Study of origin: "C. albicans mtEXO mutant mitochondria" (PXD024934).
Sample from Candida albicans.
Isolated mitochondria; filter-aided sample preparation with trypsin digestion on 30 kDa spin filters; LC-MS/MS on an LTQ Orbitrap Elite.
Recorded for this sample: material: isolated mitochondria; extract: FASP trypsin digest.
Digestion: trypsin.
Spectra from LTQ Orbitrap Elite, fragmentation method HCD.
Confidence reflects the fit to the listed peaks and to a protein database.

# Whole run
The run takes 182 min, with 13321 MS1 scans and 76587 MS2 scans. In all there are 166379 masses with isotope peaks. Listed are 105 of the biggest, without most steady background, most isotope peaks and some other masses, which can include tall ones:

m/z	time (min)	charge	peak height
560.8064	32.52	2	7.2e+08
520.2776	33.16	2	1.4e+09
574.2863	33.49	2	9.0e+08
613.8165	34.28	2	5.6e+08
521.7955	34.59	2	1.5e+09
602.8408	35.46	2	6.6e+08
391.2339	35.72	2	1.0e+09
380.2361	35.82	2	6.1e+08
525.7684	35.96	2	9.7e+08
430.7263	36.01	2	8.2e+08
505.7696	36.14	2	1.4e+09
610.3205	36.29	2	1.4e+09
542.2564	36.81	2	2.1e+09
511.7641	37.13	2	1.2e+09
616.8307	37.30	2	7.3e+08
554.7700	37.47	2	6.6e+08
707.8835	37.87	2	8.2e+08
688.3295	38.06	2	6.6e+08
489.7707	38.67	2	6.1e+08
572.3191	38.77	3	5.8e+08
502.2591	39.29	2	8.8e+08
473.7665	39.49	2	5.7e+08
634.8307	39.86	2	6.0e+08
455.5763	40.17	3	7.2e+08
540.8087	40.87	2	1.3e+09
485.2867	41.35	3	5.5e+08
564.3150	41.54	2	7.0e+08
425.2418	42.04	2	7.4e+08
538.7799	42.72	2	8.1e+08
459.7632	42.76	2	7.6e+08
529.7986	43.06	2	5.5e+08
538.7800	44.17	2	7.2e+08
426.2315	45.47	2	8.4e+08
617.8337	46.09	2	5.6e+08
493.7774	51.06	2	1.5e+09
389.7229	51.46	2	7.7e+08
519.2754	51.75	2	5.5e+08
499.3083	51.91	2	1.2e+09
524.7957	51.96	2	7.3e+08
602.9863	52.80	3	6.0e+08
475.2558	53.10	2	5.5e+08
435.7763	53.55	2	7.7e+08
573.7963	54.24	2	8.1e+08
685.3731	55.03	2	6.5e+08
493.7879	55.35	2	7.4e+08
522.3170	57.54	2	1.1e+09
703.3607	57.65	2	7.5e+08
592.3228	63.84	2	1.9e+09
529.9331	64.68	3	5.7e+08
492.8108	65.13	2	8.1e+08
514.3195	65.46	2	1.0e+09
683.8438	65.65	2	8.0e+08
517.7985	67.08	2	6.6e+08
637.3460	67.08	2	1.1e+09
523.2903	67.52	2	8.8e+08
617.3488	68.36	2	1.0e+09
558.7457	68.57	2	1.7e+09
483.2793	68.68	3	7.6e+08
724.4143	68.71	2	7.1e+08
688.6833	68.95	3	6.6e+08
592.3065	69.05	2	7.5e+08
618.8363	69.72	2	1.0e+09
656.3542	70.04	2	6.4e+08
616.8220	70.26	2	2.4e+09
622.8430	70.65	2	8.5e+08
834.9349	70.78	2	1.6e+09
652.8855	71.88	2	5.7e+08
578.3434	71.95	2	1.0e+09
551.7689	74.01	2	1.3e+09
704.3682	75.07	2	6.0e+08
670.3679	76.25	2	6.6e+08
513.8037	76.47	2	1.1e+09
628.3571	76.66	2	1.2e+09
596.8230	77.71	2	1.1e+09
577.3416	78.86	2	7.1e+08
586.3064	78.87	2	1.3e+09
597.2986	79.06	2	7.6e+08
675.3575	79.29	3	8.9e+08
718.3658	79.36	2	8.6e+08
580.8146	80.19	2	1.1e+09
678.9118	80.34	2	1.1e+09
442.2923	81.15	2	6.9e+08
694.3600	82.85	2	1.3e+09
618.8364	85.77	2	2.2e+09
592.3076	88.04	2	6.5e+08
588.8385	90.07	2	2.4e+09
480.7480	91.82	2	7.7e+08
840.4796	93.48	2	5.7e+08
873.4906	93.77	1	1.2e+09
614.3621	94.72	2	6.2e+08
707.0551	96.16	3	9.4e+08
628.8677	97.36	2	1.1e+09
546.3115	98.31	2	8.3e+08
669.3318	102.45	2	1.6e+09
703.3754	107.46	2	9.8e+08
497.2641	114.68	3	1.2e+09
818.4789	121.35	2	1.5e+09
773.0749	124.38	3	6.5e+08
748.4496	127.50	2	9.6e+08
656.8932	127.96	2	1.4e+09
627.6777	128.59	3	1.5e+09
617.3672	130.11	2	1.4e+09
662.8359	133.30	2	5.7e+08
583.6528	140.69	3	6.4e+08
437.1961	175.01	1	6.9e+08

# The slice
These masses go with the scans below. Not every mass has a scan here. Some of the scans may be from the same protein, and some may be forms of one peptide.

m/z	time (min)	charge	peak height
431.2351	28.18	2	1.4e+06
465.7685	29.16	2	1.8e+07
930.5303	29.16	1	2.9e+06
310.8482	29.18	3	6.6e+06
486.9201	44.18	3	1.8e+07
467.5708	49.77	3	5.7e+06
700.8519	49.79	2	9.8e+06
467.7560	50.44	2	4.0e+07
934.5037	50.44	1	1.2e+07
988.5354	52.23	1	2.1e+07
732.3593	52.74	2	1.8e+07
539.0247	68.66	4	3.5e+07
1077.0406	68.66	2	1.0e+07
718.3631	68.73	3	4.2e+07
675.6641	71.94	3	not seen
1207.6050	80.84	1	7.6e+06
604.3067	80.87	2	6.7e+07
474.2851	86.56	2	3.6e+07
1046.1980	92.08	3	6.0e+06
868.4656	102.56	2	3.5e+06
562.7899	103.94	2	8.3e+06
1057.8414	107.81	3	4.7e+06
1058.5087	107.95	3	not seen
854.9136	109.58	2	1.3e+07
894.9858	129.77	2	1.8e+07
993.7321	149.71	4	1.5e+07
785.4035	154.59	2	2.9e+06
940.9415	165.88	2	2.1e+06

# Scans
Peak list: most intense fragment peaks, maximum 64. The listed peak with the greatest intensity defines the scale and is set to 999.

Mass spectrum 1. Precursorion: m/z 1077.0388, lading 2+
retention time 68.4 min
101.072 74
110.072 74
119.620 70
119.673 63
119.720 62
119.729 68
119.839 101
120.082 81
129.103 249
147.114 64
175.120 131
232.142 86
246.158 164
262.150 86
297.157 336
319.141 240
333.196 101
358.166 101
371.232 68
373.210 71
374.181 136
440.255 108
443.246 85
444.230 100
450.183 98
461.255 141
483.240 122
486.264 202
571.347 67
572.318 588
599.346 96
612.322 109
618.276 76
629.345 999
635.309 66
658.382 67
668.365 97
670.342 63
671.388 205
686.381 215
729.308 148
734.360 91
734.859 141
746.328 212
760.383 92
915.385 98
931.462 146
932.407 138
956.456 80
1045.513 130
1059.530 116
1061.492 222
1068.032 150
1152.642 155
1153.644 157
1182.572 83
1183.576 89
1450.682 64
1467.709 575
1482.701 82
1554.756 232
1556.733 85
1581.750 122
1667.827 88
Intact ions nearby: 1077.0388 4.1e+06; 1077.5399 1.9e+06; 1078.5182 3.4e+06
Candidates, best first:
1) KLEDLSPSTHNMEVPNVSR, confident
Protein: Eukaryotic translation initiation factor 5A (ANB1, O94083)
Annotated peaks: immonium H (110.072) | y_1 (175.120) | y_2 (262.150) | internal LED (358.166) | b_3 (371.232) | b_4 (486.264) | a_5 (571.347) | y_5 (572.318) | b_5 (599.346) | a_6 (658.382) | b_6-H2O (668.365) | y_6 (671.388) | b_6 (686.381) | y_13++ (734.360) | y_13++ M+1 (734.859) | y_8 (931.462) | y_17++ (956.456) | y_9 (1045.513) | precursor-H2O++ (1068.032) | y_10 (1182.572) | y_10 M+1 (1183.576) | y_13-NH3 (1450.682) | y_13 (1467.709) | b_13 (1482.701) | y_14 (1554.756) | b_14 (1581.750) | y_15 (1667.827)

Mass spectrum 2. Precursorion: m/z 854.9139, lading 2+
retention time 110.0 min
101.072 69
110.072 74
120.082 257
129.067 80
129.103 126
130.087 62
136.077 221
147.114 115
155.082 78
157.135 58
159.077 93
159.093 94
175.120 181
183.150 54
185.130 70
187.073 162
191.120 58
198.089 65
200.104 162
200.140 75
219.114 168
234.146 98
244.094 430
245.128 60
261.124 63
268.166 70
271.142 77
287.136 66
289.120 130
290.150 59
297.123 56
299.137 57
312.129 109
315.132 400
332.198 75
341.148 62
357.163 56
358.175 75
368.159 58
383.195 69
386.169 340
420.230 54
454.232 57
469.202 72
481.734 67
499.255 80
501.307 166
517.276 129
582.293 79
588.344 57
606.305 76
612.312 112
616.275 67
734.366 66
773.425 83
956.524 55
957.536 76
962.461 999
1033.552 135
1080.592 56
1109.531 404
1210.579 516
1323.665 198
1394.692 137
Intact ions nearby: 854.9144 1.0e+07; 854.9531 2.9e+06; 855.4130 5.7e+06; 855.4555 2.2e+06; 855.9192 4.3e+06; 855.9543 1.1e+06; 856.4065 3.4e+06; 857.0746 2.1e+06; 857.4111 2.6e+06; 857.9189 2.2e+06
Candidates, best first:
1) DAGAALTFPMQC(cam)SALR, confident
Protein: Eukaryotic translation initiation factor 5A (ANB1, O94083)
Annotated peaks: immonium Q (101.072) | immonium F (120.082) | internal AG (129.067) | internal AL-CO (157.135) | a_2 (159.077) | y_1 (175.120) | internal AL (185.130) | b_2 (187.073) | internal AGA (200.104) | b_3 (244.094) | internal FP (245.128) | internal AGAA (271.142) | a_4 (287.136) | b_4-H2O (297.123) | b_4 (315.132) | internal PMQ (357.163) | a_5 (358.175) | b_5-H2O (368.159) | b_5 (386.169) | y_8++ (481.734) | b_6 (499.255) | b_7-H2O (582.293) | y_5 (606.305) | y_6 (734.366) | y_8 (962.461) | y_9 (1109.531) | y_10 (1210.579) | y_11 (1323.665) | y_12 (1394.692)

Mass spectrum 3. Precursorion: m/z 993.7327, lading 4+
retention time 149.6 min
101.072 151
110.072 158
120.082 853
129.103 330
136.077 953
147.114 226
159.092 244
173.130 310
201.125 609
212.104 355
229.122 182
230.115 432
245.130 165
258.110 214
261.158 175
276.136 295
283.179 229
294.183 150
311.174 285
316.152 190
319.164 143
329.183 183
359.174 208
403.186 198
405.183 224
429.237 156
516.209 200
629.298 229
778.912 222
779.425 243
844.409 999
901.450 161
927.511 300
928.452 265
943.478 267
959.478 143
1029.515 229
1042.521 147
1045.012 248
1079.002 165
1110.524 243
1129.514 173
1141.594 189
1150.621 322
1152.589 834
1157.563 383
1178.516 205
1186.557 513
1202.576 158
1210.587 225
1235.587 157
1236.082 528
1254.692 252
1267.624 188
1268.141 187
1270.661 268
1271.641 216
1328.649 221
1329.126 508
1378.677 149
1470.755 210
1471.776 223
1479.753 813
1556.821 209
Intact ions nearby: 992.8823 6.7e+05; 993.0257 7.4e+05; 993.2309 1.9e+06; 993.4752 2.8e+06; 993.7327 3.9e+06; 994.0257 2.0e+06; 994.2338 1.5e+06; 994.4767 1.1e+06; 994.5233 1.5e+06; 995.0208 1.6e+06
Candidates, best first:
1) QEFQLLDIDDGYLSLMTADGDTKDDVKVPEGELGDK via the M+2 peak, probable
Protein: Eukaryotic translation initiation factor 5A (ANB1, O94083)
Annotated peaks: a_1 (101.072) | immonium F (120.082) | y_1-H2O (129.103) | immonium Y (136.077) | y_1 (147.114) | a_2 (230.115) | b_2 (258.110) | y_3 (319.164) | b_3 (405.183) | b_4-NH3 (516.209) | b_5-NH3 (629.298) | y_8 (844.409) | y_17++ (901.450) | y_9 (943.478) | y_20++ (1045.012) | y_21++ (1110.524) | y_23++ (1210.587)

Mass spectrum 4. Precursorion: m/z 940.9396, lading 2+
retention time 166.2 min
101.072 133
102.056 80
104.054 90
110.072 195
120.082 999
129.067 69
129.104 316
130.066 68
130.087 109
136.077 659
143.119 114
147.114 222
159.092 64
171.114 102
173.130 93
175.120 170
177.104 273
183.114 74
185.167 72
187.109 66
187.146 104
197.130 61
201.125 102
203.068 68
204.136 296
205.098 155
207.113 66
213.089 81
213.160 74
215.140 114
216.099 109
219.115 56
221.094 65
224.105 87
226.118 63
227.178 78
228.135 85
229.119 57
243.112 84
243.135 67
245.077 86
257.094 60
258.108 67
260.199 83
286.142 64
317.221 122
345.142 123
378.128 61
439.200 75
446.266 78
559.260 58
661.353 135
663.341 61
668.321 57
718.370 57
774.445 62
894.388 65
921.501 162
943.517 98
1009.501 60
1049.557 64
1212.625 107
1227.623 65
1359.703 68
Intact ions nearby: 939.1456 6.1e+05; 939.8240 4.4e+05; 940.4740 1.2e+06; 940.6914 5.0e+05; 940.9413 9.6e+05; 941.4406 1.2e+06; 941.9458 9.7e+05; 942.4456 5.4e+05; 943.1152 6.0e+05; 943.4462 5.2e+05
Candidates, best first:
1) GFDDSFYQFLSQEIGK, confident
Protein: Aspartokinase (HOM3, A0A1D8PMB8)
Annotated peaks: immonium Q (101.072) | immonium E (102.056) | immonium F (120.082) | y_1-H2O (129.104) | y_1-NH3 (130.087) | immonium Y (136.077) | internal IG-CO (143.119) | y_1 (147.114) | internal IG (171.114) | internal LS-CO (173.130) | a_2 (177.104) | internal LS-H2O (183.114) | y_2-NH3 (187.109) | internal LS (201.125) | internal DS (203.068) | y_2 (204.136) | b_2 (205.098) | internal EI-CO (215.140) | internal SQ (216.099) | internal EI (243.135) | internal QE (258.108) | y_3 (317.221) | internal SQE (345.142) | internal FYQ (439.200) | y_4 (446.266) | y_6 (661.353) | y_7 (774.445) | y_8 (921.501) | y_9 (1049.557) | y_10 (1212.625) | y_11 (1359.703)

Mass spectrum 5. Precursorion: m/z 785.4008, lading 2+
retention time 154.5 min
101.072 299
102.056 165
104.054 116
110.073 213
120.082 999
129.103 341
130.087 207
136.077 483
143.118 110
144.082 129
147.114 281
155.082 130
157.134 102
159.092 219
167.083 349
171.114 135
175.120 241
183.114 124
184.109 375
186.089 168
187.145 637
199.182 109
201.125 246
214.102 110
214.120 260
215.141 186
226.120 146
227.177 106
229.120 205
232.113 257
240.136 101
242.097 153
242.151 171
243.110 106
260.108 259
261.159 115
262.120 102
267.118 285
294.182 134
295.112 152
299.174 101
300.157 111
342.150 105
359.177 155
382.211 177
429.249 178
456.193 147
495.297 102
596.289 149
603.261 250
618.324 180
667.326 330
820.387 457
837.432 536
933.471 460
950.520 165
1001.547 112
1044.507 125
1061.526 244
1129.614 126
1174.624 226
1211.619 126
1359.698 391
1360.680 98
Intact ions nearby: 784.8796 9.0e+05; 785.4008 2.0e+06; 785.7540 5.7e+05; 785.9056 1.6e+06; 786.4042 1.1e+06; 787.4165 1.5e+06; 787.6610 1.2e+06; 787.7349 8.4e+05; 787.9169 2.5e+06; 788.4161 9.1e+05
Candidates, best first:
1) QMVNFIGIAGNMFK, confident
Protein: Aspartokinase (HOM3, A0A1D8PMB8)
Annotated peaks: a_1 (101.072) | immonium M (104.054) | immonium F (120.082) | y_1-H2O (129.103) | y_1-NH3 (130.087) | y_1 (147.114) | a_2 (232.113) | b_2-H2O (242.097) | internal GIA (242.151) | internal AGN (243.110) | b_2 (260.108) | y_2 (294.182) | internal GIAG (299.174) | b_3-NH3 (342.150) | b_3 (359.177) | b_4-NH3 (456.193) | y_5 (596.289) | b_5-NH3 (603.261) | y_6 (667.326) | y_8 (837.432) | y_9 (950.520) | y_11 (1211.619)

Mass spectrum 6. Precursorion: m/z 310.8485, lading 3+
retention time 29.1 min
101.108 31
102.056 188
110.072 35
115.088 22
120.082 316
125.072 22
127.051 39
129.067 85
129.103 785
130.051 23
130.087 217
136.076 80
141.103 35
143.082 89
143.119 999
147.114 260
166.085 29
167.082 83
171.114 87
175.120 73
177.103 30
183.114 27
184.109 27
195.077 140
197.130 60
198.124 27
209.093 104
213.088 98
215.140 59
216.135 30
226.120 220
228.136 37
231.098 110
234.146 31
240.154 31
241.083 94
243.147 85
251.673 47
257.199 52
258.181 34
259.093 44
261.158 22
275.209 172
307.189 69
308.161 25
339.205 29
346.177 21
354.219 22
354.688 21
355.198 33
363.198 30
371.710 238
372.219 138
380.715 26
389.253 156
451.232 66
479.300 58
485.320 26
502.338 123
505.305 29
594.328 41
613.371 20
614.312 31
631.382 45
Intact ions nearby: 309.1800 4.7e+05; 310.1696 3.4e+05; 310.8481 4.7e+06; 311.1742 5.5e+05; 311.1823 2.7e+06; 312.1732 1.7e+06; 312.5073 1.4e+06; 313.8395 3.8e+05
Candidates, best first:
1) GLEELNKK, confident
Protein: Glutathione peroxidase (GPX31, Q59WW7)
Annotated peaks: immonium K (101.108) | immonium E (102.056) | y_1-H2O (129.103) | y_1-NH3 (130.087) | a_2 (143.119) | y_1 (147.114) | b_2 (171.114) | internal LN (228.136) | internal EE-CO (231.098) | internal EE-H2O (241.083) | internal NK (243.147) | y_4++ (251.673) | y_2-H2O (257.199) | y_2-NH3 (258.181) | internal EE (259.093) | y_2 (275.209) | y_5-H2O++ (307.189) | y_6-H2O++ (371.710) | y_6++ (380.715) | y_3 (389.253) | y_4 (502.338) | y_5-H2O (613.371) | y_5 (631.382)

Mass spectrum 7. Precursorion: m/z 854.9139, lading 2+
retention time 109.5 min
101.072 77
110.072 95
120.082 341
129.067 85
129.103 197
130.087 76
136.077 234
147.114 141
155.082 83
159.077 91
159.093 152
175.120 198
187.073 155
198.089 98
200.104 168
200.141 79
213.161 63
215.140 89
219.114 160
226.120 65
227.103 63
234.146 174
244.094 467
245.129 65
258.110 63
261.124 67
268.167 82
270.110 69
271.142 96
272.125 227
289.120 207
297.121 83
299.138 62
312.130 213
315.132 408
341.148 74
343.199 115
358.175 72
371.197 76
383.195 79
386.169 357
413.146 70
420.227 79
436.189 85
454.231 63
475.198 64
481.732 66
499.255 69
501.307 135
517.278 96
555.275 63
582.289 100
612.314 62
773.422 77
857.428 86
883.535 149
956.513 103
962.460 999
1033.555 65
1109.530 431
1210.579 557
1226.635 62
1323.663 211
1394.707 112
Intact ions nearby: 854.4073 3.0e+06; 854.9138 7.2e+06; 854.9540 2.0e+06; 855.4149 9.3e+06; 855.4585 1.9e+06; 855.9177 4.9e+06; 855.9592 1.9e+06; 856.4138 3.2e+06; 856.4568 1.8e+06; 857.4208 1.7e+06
Same precursor as scan 2. The peaks in common include that scan's b_6, y_1, y_8, y_8++, y_9, y_10, y_11 and y_12.
Candidates, best first:
1) DAGAALTFPMQC(cam)SALR, confident
Protein: Eukaryotic translation initiation factor 5A (ANB1, O94083)
Annotated peaks: immonium Q (101.072) | immonium F (120.082) | internal AG (129.067) | a_2 (159.077) | y_1 (175.120) | b_2 (187.073) | internal AGA (200.104) | internal LT (215.140) | b_3 (244.094) | internal FP (245.129) | internal AGAA (271.142) | b_4-H2O (297.121) | b_4 (315.132) | a_5 (358.175) | b_5 (386.169) | y_8++ (481.732) | b_6 (499.255) | b_7-H2O (582.289) | y_8 (962.460) | y_9 (1109.530) | y_10 (1210.579) | y_11 (1323.663) | y_12 (1394.707)

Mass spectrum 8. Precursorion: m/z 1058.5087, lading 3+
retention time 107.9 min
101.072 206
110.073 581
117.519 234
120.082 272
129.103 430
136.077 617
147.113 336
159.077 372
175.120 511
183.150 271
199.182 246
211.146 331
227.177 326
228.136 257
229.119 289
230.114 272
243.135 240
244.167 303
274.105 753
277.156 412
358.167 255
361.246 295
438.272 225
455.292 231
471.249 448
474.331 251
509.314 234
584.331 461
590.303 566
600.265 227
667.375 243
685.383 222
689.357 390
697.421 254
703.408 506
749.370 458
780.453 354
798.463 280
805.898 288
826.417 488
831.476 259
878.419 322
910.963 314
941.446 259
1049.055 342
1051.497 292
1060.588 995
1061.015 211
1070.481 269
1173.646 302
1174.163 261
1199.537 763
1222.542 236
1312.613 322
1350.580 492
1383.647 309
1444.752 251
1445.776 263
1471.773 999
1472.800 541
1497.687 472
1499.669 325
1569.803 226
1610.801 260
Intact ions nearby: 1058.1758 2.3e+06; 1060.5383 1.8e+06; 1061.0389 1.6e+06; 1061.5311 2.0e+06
Candidates, best first:
1) SADLAENDKDYQPLLNAIEEDHVTNAER via the M+3 peak, confident
Protein: Aspartokinase (HOM3, A0A1D8PMB8)
Annotated peaks: immonium Q (101.072) | immonium H (110.073) | immonium Y (136.077) | b_2 (159.077) | y_1 (175.120) | b_3 (274.105) | y_3-NH3 (358.167) | internal PLLN (438.272) | y_10++ (600.265) | y_6 (689.357) | y_14++ (805.898) | y_7 (826.417) | y_16++ (910.963) | y_8 (941.446) | precursor-H2O+++ (1051.497) | y_9 (1070.481) | y_10 (1199.537) | b_11 (1222.542) | y_11 (1312.613) | b_12 (1350.580) | y_12 (1383.647) | y_13 (1497.687) | y_14 (1610.801)

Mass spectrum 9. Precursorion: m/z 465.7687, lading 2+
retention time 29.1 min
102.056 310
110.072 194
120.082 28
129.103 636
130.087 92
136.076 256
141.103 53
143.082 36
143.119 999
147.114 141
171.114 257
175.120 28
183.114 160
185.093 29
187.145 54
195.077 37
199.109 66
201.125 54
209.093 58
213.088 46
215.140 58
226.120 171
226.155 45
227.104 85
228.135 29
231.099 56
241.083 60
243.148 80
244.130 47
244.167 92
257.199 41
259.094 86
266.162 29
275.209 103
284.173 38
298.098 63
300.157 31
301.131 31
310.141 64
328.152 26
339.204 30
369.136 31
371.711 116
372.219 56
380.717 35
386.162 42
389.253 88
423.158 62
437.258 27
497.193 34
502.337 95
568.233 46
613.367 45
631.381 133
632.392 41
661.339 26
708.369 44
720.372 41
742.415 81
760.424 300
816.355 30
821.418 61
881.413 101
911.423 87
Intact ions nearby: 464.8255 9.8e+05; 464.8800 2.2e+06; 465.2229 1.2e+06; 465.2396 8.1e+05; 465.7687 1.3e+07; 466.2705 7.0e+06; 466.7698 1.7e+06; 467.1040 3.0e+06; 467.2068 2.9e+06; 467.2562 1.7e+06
Same neutral mass as scan 6, in a different charge state and at about the same time. The peaks in common include scan 6's b_2, y_1, y_2, y_3, y_4, y_5 and y_6++.
Candidates, best first:
1) GLEELNKK, confident
Protein: Glutathione peroxidase (GPX31, Q59WW7)
Annotated peaks: immonium E (102.056) | y_1-H2O (129.103) | y_1-NH3 (130.087) | a_2 (143.119) | y_1 (147.114) | b_2 (171.114) | internal LN (228.135) | internal EE-CO (231.099) | internal EE-H2O (241.083) | internal NK (243.148) | y_2-H2O (257.199) | internal EE (259.094) | y_2 (275.209) | b_3 (300.157) | y_6-H2O++ (371.711) | y_6++ (380.717) | y_3 (389.253) | y_7++ (437.258) | y_4 (502.337) | y_5-H2O (613.367) | y_5 (631.381) | y_6-H2O (742.415) | y_6 (760.424)

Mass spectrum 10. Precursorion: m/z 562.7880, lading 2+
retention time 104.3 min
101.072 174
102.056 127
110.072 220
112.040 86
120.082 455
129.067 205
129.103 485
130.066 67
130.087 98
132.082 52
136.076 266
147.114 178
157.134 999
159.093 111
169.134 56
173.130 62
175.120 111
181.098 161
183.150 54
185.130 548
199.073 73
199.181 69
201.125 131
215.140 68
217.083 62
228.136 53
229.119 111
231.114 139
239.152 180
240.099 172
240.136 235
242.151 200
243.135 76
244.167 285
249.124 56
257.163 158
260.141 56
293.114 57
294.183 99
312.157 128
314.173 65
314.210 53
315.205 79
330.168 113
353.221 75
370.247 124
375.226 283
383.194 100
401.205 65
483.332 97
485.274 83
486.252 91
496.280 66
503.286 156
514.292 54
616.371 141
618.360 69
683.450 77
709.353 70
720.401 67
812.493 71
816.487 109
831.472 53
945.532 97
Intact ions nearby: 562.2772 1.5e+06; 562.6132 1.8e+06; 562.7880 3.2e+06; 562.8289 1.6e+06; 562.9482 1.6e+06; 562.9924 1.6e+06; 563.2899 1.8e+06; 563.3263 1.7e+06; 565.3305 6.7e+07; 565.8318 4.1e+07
Candidates, best first:
1) (ac)-SQFYELAPK, confident
Protein: Glutathione peroxidase (GPX31, Q59WW7)
Annotated peaks: immonium Q (101.072) | a_1 (102.056) | immonium F (120.082) | y_1-H2O (129.103) | y_1-NH3 (130.087) | immonium Y (136.076) | y_1 (147.114) | b_2-H2O (240.099) | y_2 (244.167) | y_3 (315.205) | y_6 (720.401)

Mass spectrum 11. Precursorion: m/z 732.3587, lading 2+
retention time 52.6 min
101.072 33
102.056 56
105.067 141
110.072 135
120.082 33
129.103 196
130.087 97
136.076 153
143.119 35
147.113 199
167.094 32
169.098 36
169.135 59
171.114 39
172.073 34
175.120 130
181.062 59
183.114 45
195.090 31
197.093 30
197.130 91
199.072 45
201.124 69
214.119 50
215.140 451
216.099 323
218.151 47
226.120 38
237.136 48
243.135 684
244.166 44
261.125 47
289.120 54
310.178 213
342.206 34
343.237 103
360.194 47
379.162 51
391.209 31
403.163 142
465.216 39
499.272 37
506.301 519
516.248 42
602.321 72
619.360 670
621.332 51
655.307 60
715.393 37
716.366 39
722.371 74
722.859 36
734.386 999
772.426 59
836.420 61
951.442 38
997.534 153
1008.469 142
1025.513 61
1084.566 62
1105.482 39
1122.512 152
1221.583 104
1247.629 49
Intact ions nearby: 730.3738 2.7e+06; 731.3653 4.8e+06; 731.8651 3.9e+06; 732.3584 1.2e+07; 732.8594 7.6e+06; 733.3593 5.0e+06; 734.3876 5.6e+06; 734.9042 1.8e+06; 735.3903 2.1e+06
Candidates, best first:
1) IEVNGDNTDPVYK, confident
Protein: Glutathione peroxidase (GPX31, Q59WW7)
Annotated peaks: immonium E (102.056) | y_1-H2O (129.103) | y_1-NH3 (130.087) | immonium Y (136.076) | y_1 (147.113) | a_2 (215.140) | b_2 (243.135) | y_2 (310.178) | b_3 (342.206) | internal PVY (360.194) | y_4 (506.301) | y_5 (621.332) | y_6 (722.371) | y_7 (836.420) | y_8 (951.442) | y_9 (1008.469) | y_10-NH3 (1105.482) | y_10 (1122.512) | y_11 (1221.583)
Probably mixed in: SQYSPQGIGSDPVK (2+), giving b_2 (216.099) | y_3 (343.237) | b_3 (379.162) | y_6 (602.321) | y_8 (772.426) | y_10 (997.534) | y_11 (1084.566) | y_12 (1247.629)

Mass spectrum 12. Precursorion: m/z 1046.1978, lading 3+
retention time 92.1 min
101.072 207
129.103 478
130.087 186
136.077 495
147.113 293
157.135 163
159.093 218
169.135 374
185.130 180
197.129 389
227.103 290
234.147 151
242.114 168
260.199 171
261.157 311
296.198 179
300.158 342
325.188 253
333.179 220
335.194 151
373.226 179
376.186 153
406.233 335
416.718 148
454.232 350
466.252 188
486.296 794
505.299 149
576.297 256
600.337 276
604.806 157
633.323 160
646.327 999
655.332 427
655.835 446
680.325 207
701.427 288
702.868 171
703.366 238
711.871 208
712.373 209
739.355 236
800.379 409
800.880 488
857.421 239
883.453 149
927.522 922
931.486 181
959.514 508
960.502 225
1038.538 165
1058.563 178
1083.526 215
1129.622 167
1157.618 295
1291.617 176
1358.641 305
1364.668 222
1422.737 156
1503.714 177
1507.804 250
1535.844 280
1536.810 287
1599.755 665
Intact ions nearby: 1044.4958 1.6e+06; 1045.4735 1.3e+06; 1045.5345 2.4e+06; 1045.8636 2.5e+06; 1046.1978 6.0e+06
Candidates, best first: no confident match

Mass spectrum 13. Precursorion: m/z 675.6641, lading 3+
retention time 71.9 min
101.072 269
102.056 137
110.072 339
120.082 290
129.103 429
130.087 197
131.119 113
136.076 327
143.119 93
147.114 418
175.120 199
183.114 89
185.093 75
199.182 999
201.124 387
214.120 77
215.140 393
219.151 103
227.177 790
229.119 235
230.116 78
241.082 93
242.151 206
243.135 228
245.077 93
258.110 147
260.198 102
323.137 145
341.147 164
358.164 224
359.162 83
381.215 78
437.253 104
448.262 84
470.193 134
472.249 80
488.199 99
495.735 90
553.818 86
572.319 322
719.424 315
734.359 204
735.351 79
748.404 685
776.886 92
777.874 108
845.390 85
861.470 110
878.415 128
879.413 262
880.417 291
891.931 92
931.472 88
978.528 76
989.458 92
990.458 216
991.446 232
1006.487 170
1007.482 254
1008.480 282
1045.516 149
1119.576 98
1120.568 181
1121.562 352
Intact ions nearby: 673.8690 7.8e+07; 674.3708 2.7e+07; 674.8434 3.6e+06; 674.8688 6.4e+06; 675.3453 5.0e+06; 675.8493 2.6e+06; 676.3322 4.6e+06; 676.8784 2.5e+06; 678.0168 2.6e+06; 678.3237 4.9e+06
Compared with scan 1, this peptide measures about 128.09 Da lighter. Recurring here: that scan's y_1, y_5, y_8, y_9 and y_13++. Moved by the same mass: scan 1's b_3 to 243.135 (b_2 here), b_4 to 358.164 (b_3 here).
Candidates, best first:
1) LEDLSPSTHNMEVPNVSR, probable
Protein: Eukaryotic translation initiation factor 5A (ANB1, O94083)
Annotated peaks: immonium E (102.056) | immonium H (110.072) | y_1 (175.120) | a_2 (215.140) | b_2 (243.135) | b_3 (358.164) | y_5 (572.319) | y_13++ (734.359) | y_14++ (777.874) | y_16++ (891.931) | y_8 (931.472) | y_9 (1045.516)

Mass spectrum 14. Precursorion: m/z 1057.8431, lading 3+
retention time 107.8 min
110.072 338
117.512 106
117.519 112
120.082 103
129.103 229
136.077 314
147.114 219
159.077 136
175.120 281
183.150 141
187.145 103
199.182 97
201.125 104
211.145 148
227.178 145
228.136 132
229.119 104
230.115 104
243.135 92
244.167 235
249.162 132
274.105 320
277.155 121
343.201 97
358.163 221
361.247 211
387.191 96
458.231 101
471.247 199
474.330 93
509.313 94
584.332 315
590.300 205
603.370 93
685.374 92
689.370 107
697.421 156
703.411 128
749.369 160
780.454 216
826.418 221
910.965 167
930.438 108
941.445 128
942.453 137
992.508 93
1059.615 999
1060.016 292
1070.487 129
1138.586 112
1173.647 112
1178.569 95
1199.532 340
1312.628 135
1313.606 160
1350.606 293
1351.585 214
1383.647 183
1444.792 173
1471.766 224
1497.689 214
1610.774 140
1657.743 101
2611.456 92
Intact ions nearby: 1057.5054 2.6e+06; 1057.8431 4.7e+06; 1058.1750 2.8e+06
Candidates, best first:
1) SADLAENDKDYQPLLNAIEEDHVTNAER via the M+1 peak, possible
2) SADLAENDKDYQ(deam)PLLNAIEEDHVTNAER, possible
3) SADLAEN(deam)DKDYQPLLNAIEEDHVTNAER, unlikely
Deamidation and a 13C precursor both add about 1 Da.
Protein: Aspartokinase (HOM3, A0A1D8PMB8)
Annotated peaks (first sequence): immonium H (110.072) | immonium Y (136.077) | b_2 (159.077) | y_1 (175.120) | b_3 (274.105) | b_4 (387.191) | b_5 (458.231) | internal PLLNA (509.313) | y_5 (590.300) | y_6 (689.370) | y_13++ (749.369) | y_7 (826.418) | y_16++ (910.965) | y_8 (941.445) | y_8 M+1 (942.453) | y_9 (1070.487) | y_10 (1199.532) | y_11 (1312.628) | b_12 (1350.606) | y_12 (1383.647) | y_13 (1497.689) | y_14 (1610.774)

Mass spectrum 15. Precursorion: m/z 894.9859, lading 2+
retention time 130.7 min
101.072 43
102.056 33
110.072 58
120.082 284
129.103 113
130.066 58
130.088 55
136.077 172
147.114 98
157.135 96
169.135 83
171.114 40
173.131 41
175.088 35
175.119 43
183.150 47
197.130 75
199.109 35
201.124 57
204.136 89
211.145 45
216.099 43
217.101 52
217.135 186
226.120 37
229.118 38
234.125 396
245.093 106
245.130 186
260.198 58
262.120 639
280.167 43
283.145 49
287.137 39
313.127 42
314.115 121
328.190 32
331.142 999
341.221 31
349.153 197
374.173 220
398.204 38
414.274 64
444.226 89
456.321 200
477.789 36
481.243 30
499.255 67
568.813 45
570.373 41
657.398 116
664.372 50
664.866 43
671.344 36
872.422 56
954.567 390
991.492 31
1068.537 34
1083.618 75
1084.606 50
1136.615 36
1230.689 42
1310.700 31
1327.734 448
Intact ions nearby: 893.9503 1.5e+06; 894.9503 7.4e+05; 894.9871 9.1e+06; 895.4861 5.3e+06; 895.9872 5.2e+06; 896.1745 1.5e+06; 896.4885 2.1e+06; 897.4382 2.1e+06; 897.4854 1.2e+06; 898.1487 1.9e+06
Candidates, best first: unknown

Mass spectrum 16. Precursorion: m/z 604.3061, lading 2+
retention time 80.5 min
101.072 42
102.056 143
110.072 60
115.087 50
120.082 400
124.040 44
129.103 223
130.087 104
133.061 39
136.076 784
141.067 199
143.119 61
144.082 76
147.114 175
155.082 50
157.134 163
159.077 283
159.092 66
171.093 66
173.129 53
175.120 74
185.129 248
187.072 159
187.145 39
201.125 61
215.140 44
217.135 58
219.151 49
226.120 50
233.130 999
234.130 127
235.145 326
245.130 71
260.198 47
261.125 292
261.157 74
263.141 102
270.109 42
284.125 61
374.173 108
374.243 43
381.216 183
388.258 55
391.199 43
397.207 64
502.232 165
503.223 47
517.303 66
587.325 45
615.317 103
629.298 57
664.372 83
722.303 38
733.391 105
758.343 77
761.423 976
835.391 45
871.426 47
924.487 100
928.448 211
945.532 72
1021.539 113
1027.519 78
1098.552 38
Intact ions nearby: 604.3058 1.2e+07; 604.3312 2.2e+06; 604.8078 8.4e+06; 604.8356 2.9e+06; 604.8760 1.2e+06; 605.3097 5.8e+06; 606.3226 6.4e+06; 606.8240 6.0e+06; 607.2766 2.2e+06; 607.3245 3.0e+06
Candidates, best first:
1) GEPYPFEQLK, confident
Protein: Glutathione peroxidase (GPX31, Q59WW7)
Annotated peaks: immonium Q (101.072) | immonium E (102.056) | immonium F (120.082) | y_1-H2O (129.103) | y_1-NH3 (130.087) | immonium Y (136.076) | y_1 (147.114) | a_2 (159.077) | b_2 (187.072) | internal PF-CO (217.135) | internal PY-CO (233.130) | internal PF (245.130) | y_2 (260.198) | internal PY (261.125) | b_3 (284.125) | internal PFE (374.173) | y_6++ (381.216) | y_3 (388.258) | internal PFEQ (502.232) | y_4 (517.303) | internal PFEQL (615.317) | y_5 (664.372) | y_6 (761.423) | y_7 (924.487) | y_8 (1021.539)

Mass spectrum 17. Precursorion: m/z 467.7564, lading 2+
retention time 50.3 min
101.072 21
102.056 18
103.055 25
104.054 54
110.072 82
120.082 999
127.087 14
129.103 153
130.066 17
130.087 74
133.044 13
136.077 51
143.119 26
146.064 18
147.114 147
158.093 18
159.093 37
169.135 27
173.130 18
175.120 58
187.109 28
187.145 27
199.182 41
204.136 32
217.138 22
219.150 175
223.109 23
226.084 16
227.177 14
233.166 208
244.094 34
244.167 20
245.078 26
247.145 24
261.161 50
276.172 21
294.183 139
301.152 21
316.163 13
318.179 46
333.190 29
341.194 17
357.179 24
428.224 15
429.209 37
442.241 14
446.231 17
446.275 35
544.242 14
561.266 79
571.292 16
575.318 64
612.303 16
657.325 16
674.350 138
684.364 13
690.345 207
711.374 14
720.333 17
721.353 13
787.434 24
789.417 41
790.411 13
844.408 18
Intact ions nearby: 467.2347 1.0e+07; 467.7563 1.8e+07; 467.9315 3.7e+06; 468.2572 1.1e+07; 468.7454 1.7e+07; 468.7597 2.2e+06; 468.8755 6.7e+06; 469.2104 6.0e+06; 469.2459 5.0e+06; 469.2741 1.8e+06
Candidates, best first:
1) FLIDQNGK, confident
Protein: Glutathione peroxidase (GPX31, Q59WW7)
Annotated peaks: immonium Q (101.072) | immonium F (120.082) | y_1-H2O (129.103) | y_1-NH3 (130.087) | y_1 (147.114) | y_2-NH3 (187.109) | internal LI-CO (199.182) | y_2 (204.136) | internal LI (227.177) | a_2 (233.166) | internal DQ (244.094) | b_2 (261.161) | y_3-NH3 (301.152) | y_3 (318.179) | internal IDQ (357.179) | y_4-H2O (428.224) | y_4-NH3 (429.209) | y_5-NH3 (544.242) | y_5 (561.266) | y_6-NH3 (657.325) | y_6 (674.350) | y_7 (787.434)
Probably mixed in: FVDELGTR (2+), giving y_1 (175.120) | b_2 (247.145) | y_3 (333.190) | y_4 (446.275) | y_5 (575.318) | y_6 (690.345) | y_7 (789.417)

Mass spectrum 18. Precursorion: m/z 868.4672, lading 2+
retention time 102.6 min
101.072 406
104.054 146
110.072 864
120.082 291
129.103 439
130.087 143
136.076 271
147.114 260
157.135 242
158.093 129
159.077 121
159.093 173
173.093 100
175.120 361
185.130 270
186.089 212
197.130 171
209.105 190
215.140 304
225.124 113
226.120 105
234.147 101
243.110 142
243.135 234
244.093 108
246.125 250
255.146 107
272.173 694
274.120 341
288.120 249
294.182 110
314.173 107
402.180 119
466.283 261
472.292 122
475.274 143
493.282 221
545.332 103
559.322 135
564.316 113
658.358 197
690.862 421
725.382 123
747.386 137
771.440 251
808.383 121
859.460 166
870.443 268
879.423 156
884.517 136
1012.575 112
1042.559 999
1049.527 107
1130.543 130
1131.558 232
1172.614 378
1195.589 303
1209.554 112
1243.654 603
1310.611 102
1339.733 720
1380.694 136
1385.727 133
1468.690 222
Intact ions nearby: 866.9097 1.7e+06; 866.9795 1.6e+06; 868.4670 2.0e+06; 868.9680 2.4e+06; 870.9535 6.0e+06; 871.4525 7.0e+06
Candidates, best first:
1) ELLHAC(cam)QIIGEISPR, confident
Protein: Aspartokinase (HOM3, A0A1D8PMB8)
Annotated peaks: immonium Q (101.072) | immonium H (110.072) | y_1-NH3 (158.093) | y_1 (175.120) | a_2 (215.140) | b_2-H2O (225.124) | b_2 (243.135) | y_2-NH3 (255.146) | y_2 (272.173) | internal C(cam)QI (402.180) | y_4 (472.292) | b_4-H2O (475.274) | b_4 (493.282) | b_5 (564.316) | y_6 (658.358) | y_12++ (690.862) | y_7 (771.440) | precursor-H2O++ (859.460) | y_8 (884.517) | y_9 (1012.575) | y_10 (1172.614) | y_11 (1243.654) | y_12 (1380.694)

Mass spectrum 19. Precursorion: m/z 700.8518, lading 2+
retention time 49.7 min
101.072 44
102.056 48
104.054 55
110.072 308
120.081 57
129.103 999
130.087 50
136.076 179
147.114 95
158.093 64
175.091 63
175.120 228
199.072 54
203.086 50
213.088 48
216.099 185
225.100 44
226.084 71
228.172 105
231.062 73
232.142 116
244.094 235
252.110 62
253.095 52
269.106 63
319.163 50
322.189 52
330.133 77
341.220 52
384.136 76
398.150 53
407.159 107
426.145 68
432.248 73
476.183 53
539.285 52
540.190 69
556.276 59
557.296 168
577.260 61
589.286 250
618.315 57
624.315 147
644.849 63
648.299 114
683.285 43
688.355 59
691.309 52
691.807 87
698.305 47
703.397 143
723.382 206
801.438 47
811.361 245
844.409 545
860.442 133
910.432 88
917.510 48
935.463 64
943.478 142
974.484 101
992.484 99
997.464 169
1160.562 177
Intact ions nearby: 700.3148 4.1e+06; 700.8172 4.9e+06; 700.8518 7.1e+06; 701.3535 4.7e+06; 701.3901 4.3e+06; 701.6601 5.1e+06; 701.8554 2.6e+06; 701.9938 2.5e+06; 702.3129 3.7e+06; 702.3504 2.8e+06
Candidates, best first:
1) DDVKVPEGELGDK, confident
Protein: Eukaryotic translation initiation factor 5A (ANB1, O94083)
Annotated peaks: immonium E (102.056) | y_1-H2O (129.103) | y_1-NH3 (130.087) | y_1 (147.114) | b_2 (231.062) | y_3 (319.163) | b_3 (330.133) | y_4 (432.248) | b_5-H2O (539.285) | b_5 (557.296) | y_6 (618.315) | y_8 (844.409) | y_9 (943.478)
Probably mixed in: MHDPTTVNSQGPDVGTQYR (3+), giving y_1 (175.120) | b_2 (269.106) | b_3 (384.136) | y_5 (624.315) | b_6 (683.285) | y_6 (723.382) | y_8 (935.463) | y_9 (992.484)

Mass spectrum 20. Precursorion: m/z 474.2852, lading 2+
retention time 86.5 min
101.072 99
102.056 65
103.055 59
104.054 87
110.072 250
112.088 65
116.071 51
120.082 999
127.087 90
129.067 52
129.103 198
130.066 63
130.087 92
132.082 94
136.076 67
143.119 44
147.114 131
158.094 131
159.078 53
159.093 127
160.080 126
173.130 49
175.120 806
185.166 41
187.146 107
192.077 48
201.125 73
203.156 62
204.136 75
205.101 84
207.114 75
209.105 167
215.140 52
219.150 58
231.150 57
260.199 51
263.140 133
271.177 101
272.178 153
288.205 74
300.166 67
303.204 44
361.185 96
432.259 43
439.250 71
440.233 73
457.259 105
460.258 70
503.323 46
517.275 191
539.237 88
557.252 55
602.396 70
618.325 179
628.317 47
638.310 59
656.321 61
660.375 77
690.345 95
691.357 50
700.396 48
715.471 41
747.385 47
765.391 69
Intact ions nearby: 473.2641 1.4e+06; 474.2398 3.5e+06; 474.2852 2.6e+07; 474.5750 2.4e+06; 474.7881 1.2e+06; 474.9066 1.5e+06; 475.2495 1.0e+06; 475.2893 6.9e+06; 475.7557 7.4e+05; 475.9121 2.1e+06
Candidates, best first:
1) MTIVSLVGK, probable
Protein: Aspartokinase (HOM3, A0A1D8PMB8)
Annotated peaks: immonium M (104.054) | y_1-H2O (129.103) | y_1-NH3 (130.087) | y_1 (147.114) | y_2 (204.136) | a_2 (205.101) | y_3 (303.204) | y_5 (503.323) | y_6 (602.396) | y_7 (715.471)

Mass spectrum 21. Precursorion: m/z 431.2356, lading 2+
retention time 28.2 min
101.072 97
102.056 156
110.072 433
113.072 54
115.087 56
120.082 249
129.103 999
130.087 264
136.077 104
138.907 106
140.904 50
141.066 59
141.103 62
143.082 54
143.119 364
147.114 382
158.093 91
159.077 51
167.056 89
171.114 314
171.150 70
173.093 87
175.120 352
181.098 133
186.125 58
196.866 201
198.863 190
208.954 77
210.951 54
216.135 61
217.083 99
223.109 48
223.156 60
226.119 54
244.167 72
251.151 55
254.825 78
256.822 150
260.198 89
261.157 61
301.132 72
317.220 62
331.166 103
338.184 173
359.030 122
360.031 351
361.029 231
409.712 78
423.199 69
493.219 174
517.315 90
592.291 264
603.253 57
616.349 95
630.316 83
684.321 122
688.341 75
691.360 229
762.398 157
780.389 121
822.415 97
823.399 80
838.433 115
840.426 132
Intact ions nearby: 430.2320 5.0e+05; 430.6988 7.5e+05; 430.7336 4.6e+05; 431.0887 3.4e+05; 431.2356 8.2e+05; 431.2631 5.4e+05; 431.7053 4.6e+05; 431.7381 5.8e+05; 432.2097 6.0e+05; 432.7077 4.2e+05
Candidates, best first:
1) VAVVC(cam)SAR, confident
Protein: Aspartokinase (HOM3, A0A1D8PMB8)
Annotated peaks: a_2 (143.119) | y_1-NH3 (158.093) | b_2 (171.114) | y_1 (175.120) | y_4 (493.219) | y_5 (592.291) | y_6 (691.360) | y_7 (762.398)

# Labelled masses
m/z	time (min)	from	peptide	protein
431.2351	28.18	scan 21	VAVVC(cam)SAR	HOM3
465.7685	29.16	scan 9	GLEELNKK	GPX31
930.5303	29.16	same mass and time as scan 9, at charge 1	GLEELNKK	GPX31
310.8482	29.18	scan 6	GLEELNKK	GPX31
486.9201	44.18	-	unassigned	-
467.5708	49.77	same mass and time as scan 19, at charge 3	DDVKVPEGELGDK	ANB1
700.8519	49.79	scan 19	DDVKVPEGELGDK	ANB1
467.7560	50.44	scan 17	FLIDQNGK	GPX31
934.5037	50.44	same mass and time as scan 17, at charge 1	FLIDQNGK	GPX31
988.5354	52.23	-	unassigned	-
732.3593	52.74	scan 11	IEVNGDNTDPVYK	GPX31
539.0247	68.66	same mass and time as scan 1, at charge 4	KLEDLSPSTHNMEVPNVSR	ANB1
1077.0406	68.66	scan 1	KLEDLSPSTHNMEVPNVSR	ANB1
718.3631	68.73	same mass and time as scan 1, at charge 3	KLEDLSPSTHNMEVPNVSR	ANB1
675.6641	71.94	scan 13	LEDLSPSTHNMEVPNVSR	ANB1
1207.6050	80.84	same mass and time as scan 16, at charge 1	GEPYPFEQLK	GPX31
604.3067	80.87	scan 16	GEPYPFEQLK	GPX31
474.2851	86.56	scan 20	MTIVSLVGK	HOM3
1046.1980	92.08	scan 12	unassigned	-
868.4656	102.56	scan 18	ELLHAC(cam)QIIGEISPR	HOM3
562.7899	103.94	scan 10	(ac)-SQFYELAPK	GPX31
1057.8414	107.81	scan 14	SADLAENDKDYQPLLNAIEEDHVTNAER via the M+1 peak (uncertain)	HOM3
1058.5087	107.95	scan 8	SADLAENDKDYQPLLNAIEEDHVTNAER via the M+3 peak	HOM3
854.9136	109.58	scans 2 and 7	DAGAALTFPMQC(cam)SALR	ANB1
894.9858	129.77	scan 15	unassigned	-
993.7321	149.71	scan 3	QEFQLLDIDDGYLSLMTADGDTKDDVKVPEGELGDK via the M+2 peak	ANB1
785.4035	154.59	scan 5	QMVNFIGIAGNMFK	HOM3
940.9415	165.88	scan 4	GFDDSFYQFLSQEIGK	HOM3

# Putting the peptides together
- Scans 1, 2, 3, 7, 13 and 19: 5 peptides of Eukaryotic translation initiation factor 5A (ANB1, O94083). These scans cover residues 12-27 and 69-123 of its 158 residues.
- Scans 4, 5, 8, 14, 18, 20 and 21: 6 peptides of Aspartokinase (HOM3, A0A1D8PMB8). These scans cover residues 65-72, 88-115, 138-152, 198-213 and 458-480 of its 544 residues.
- Scans 6, 9, 10, 11, 16 and 17: 5 peptides of Glutathione peroxidase (GPX31, Q59WW7). These scans cover residues 2-10, 14-23, 44-51, 96-108 and 130-137 of its 161 residues.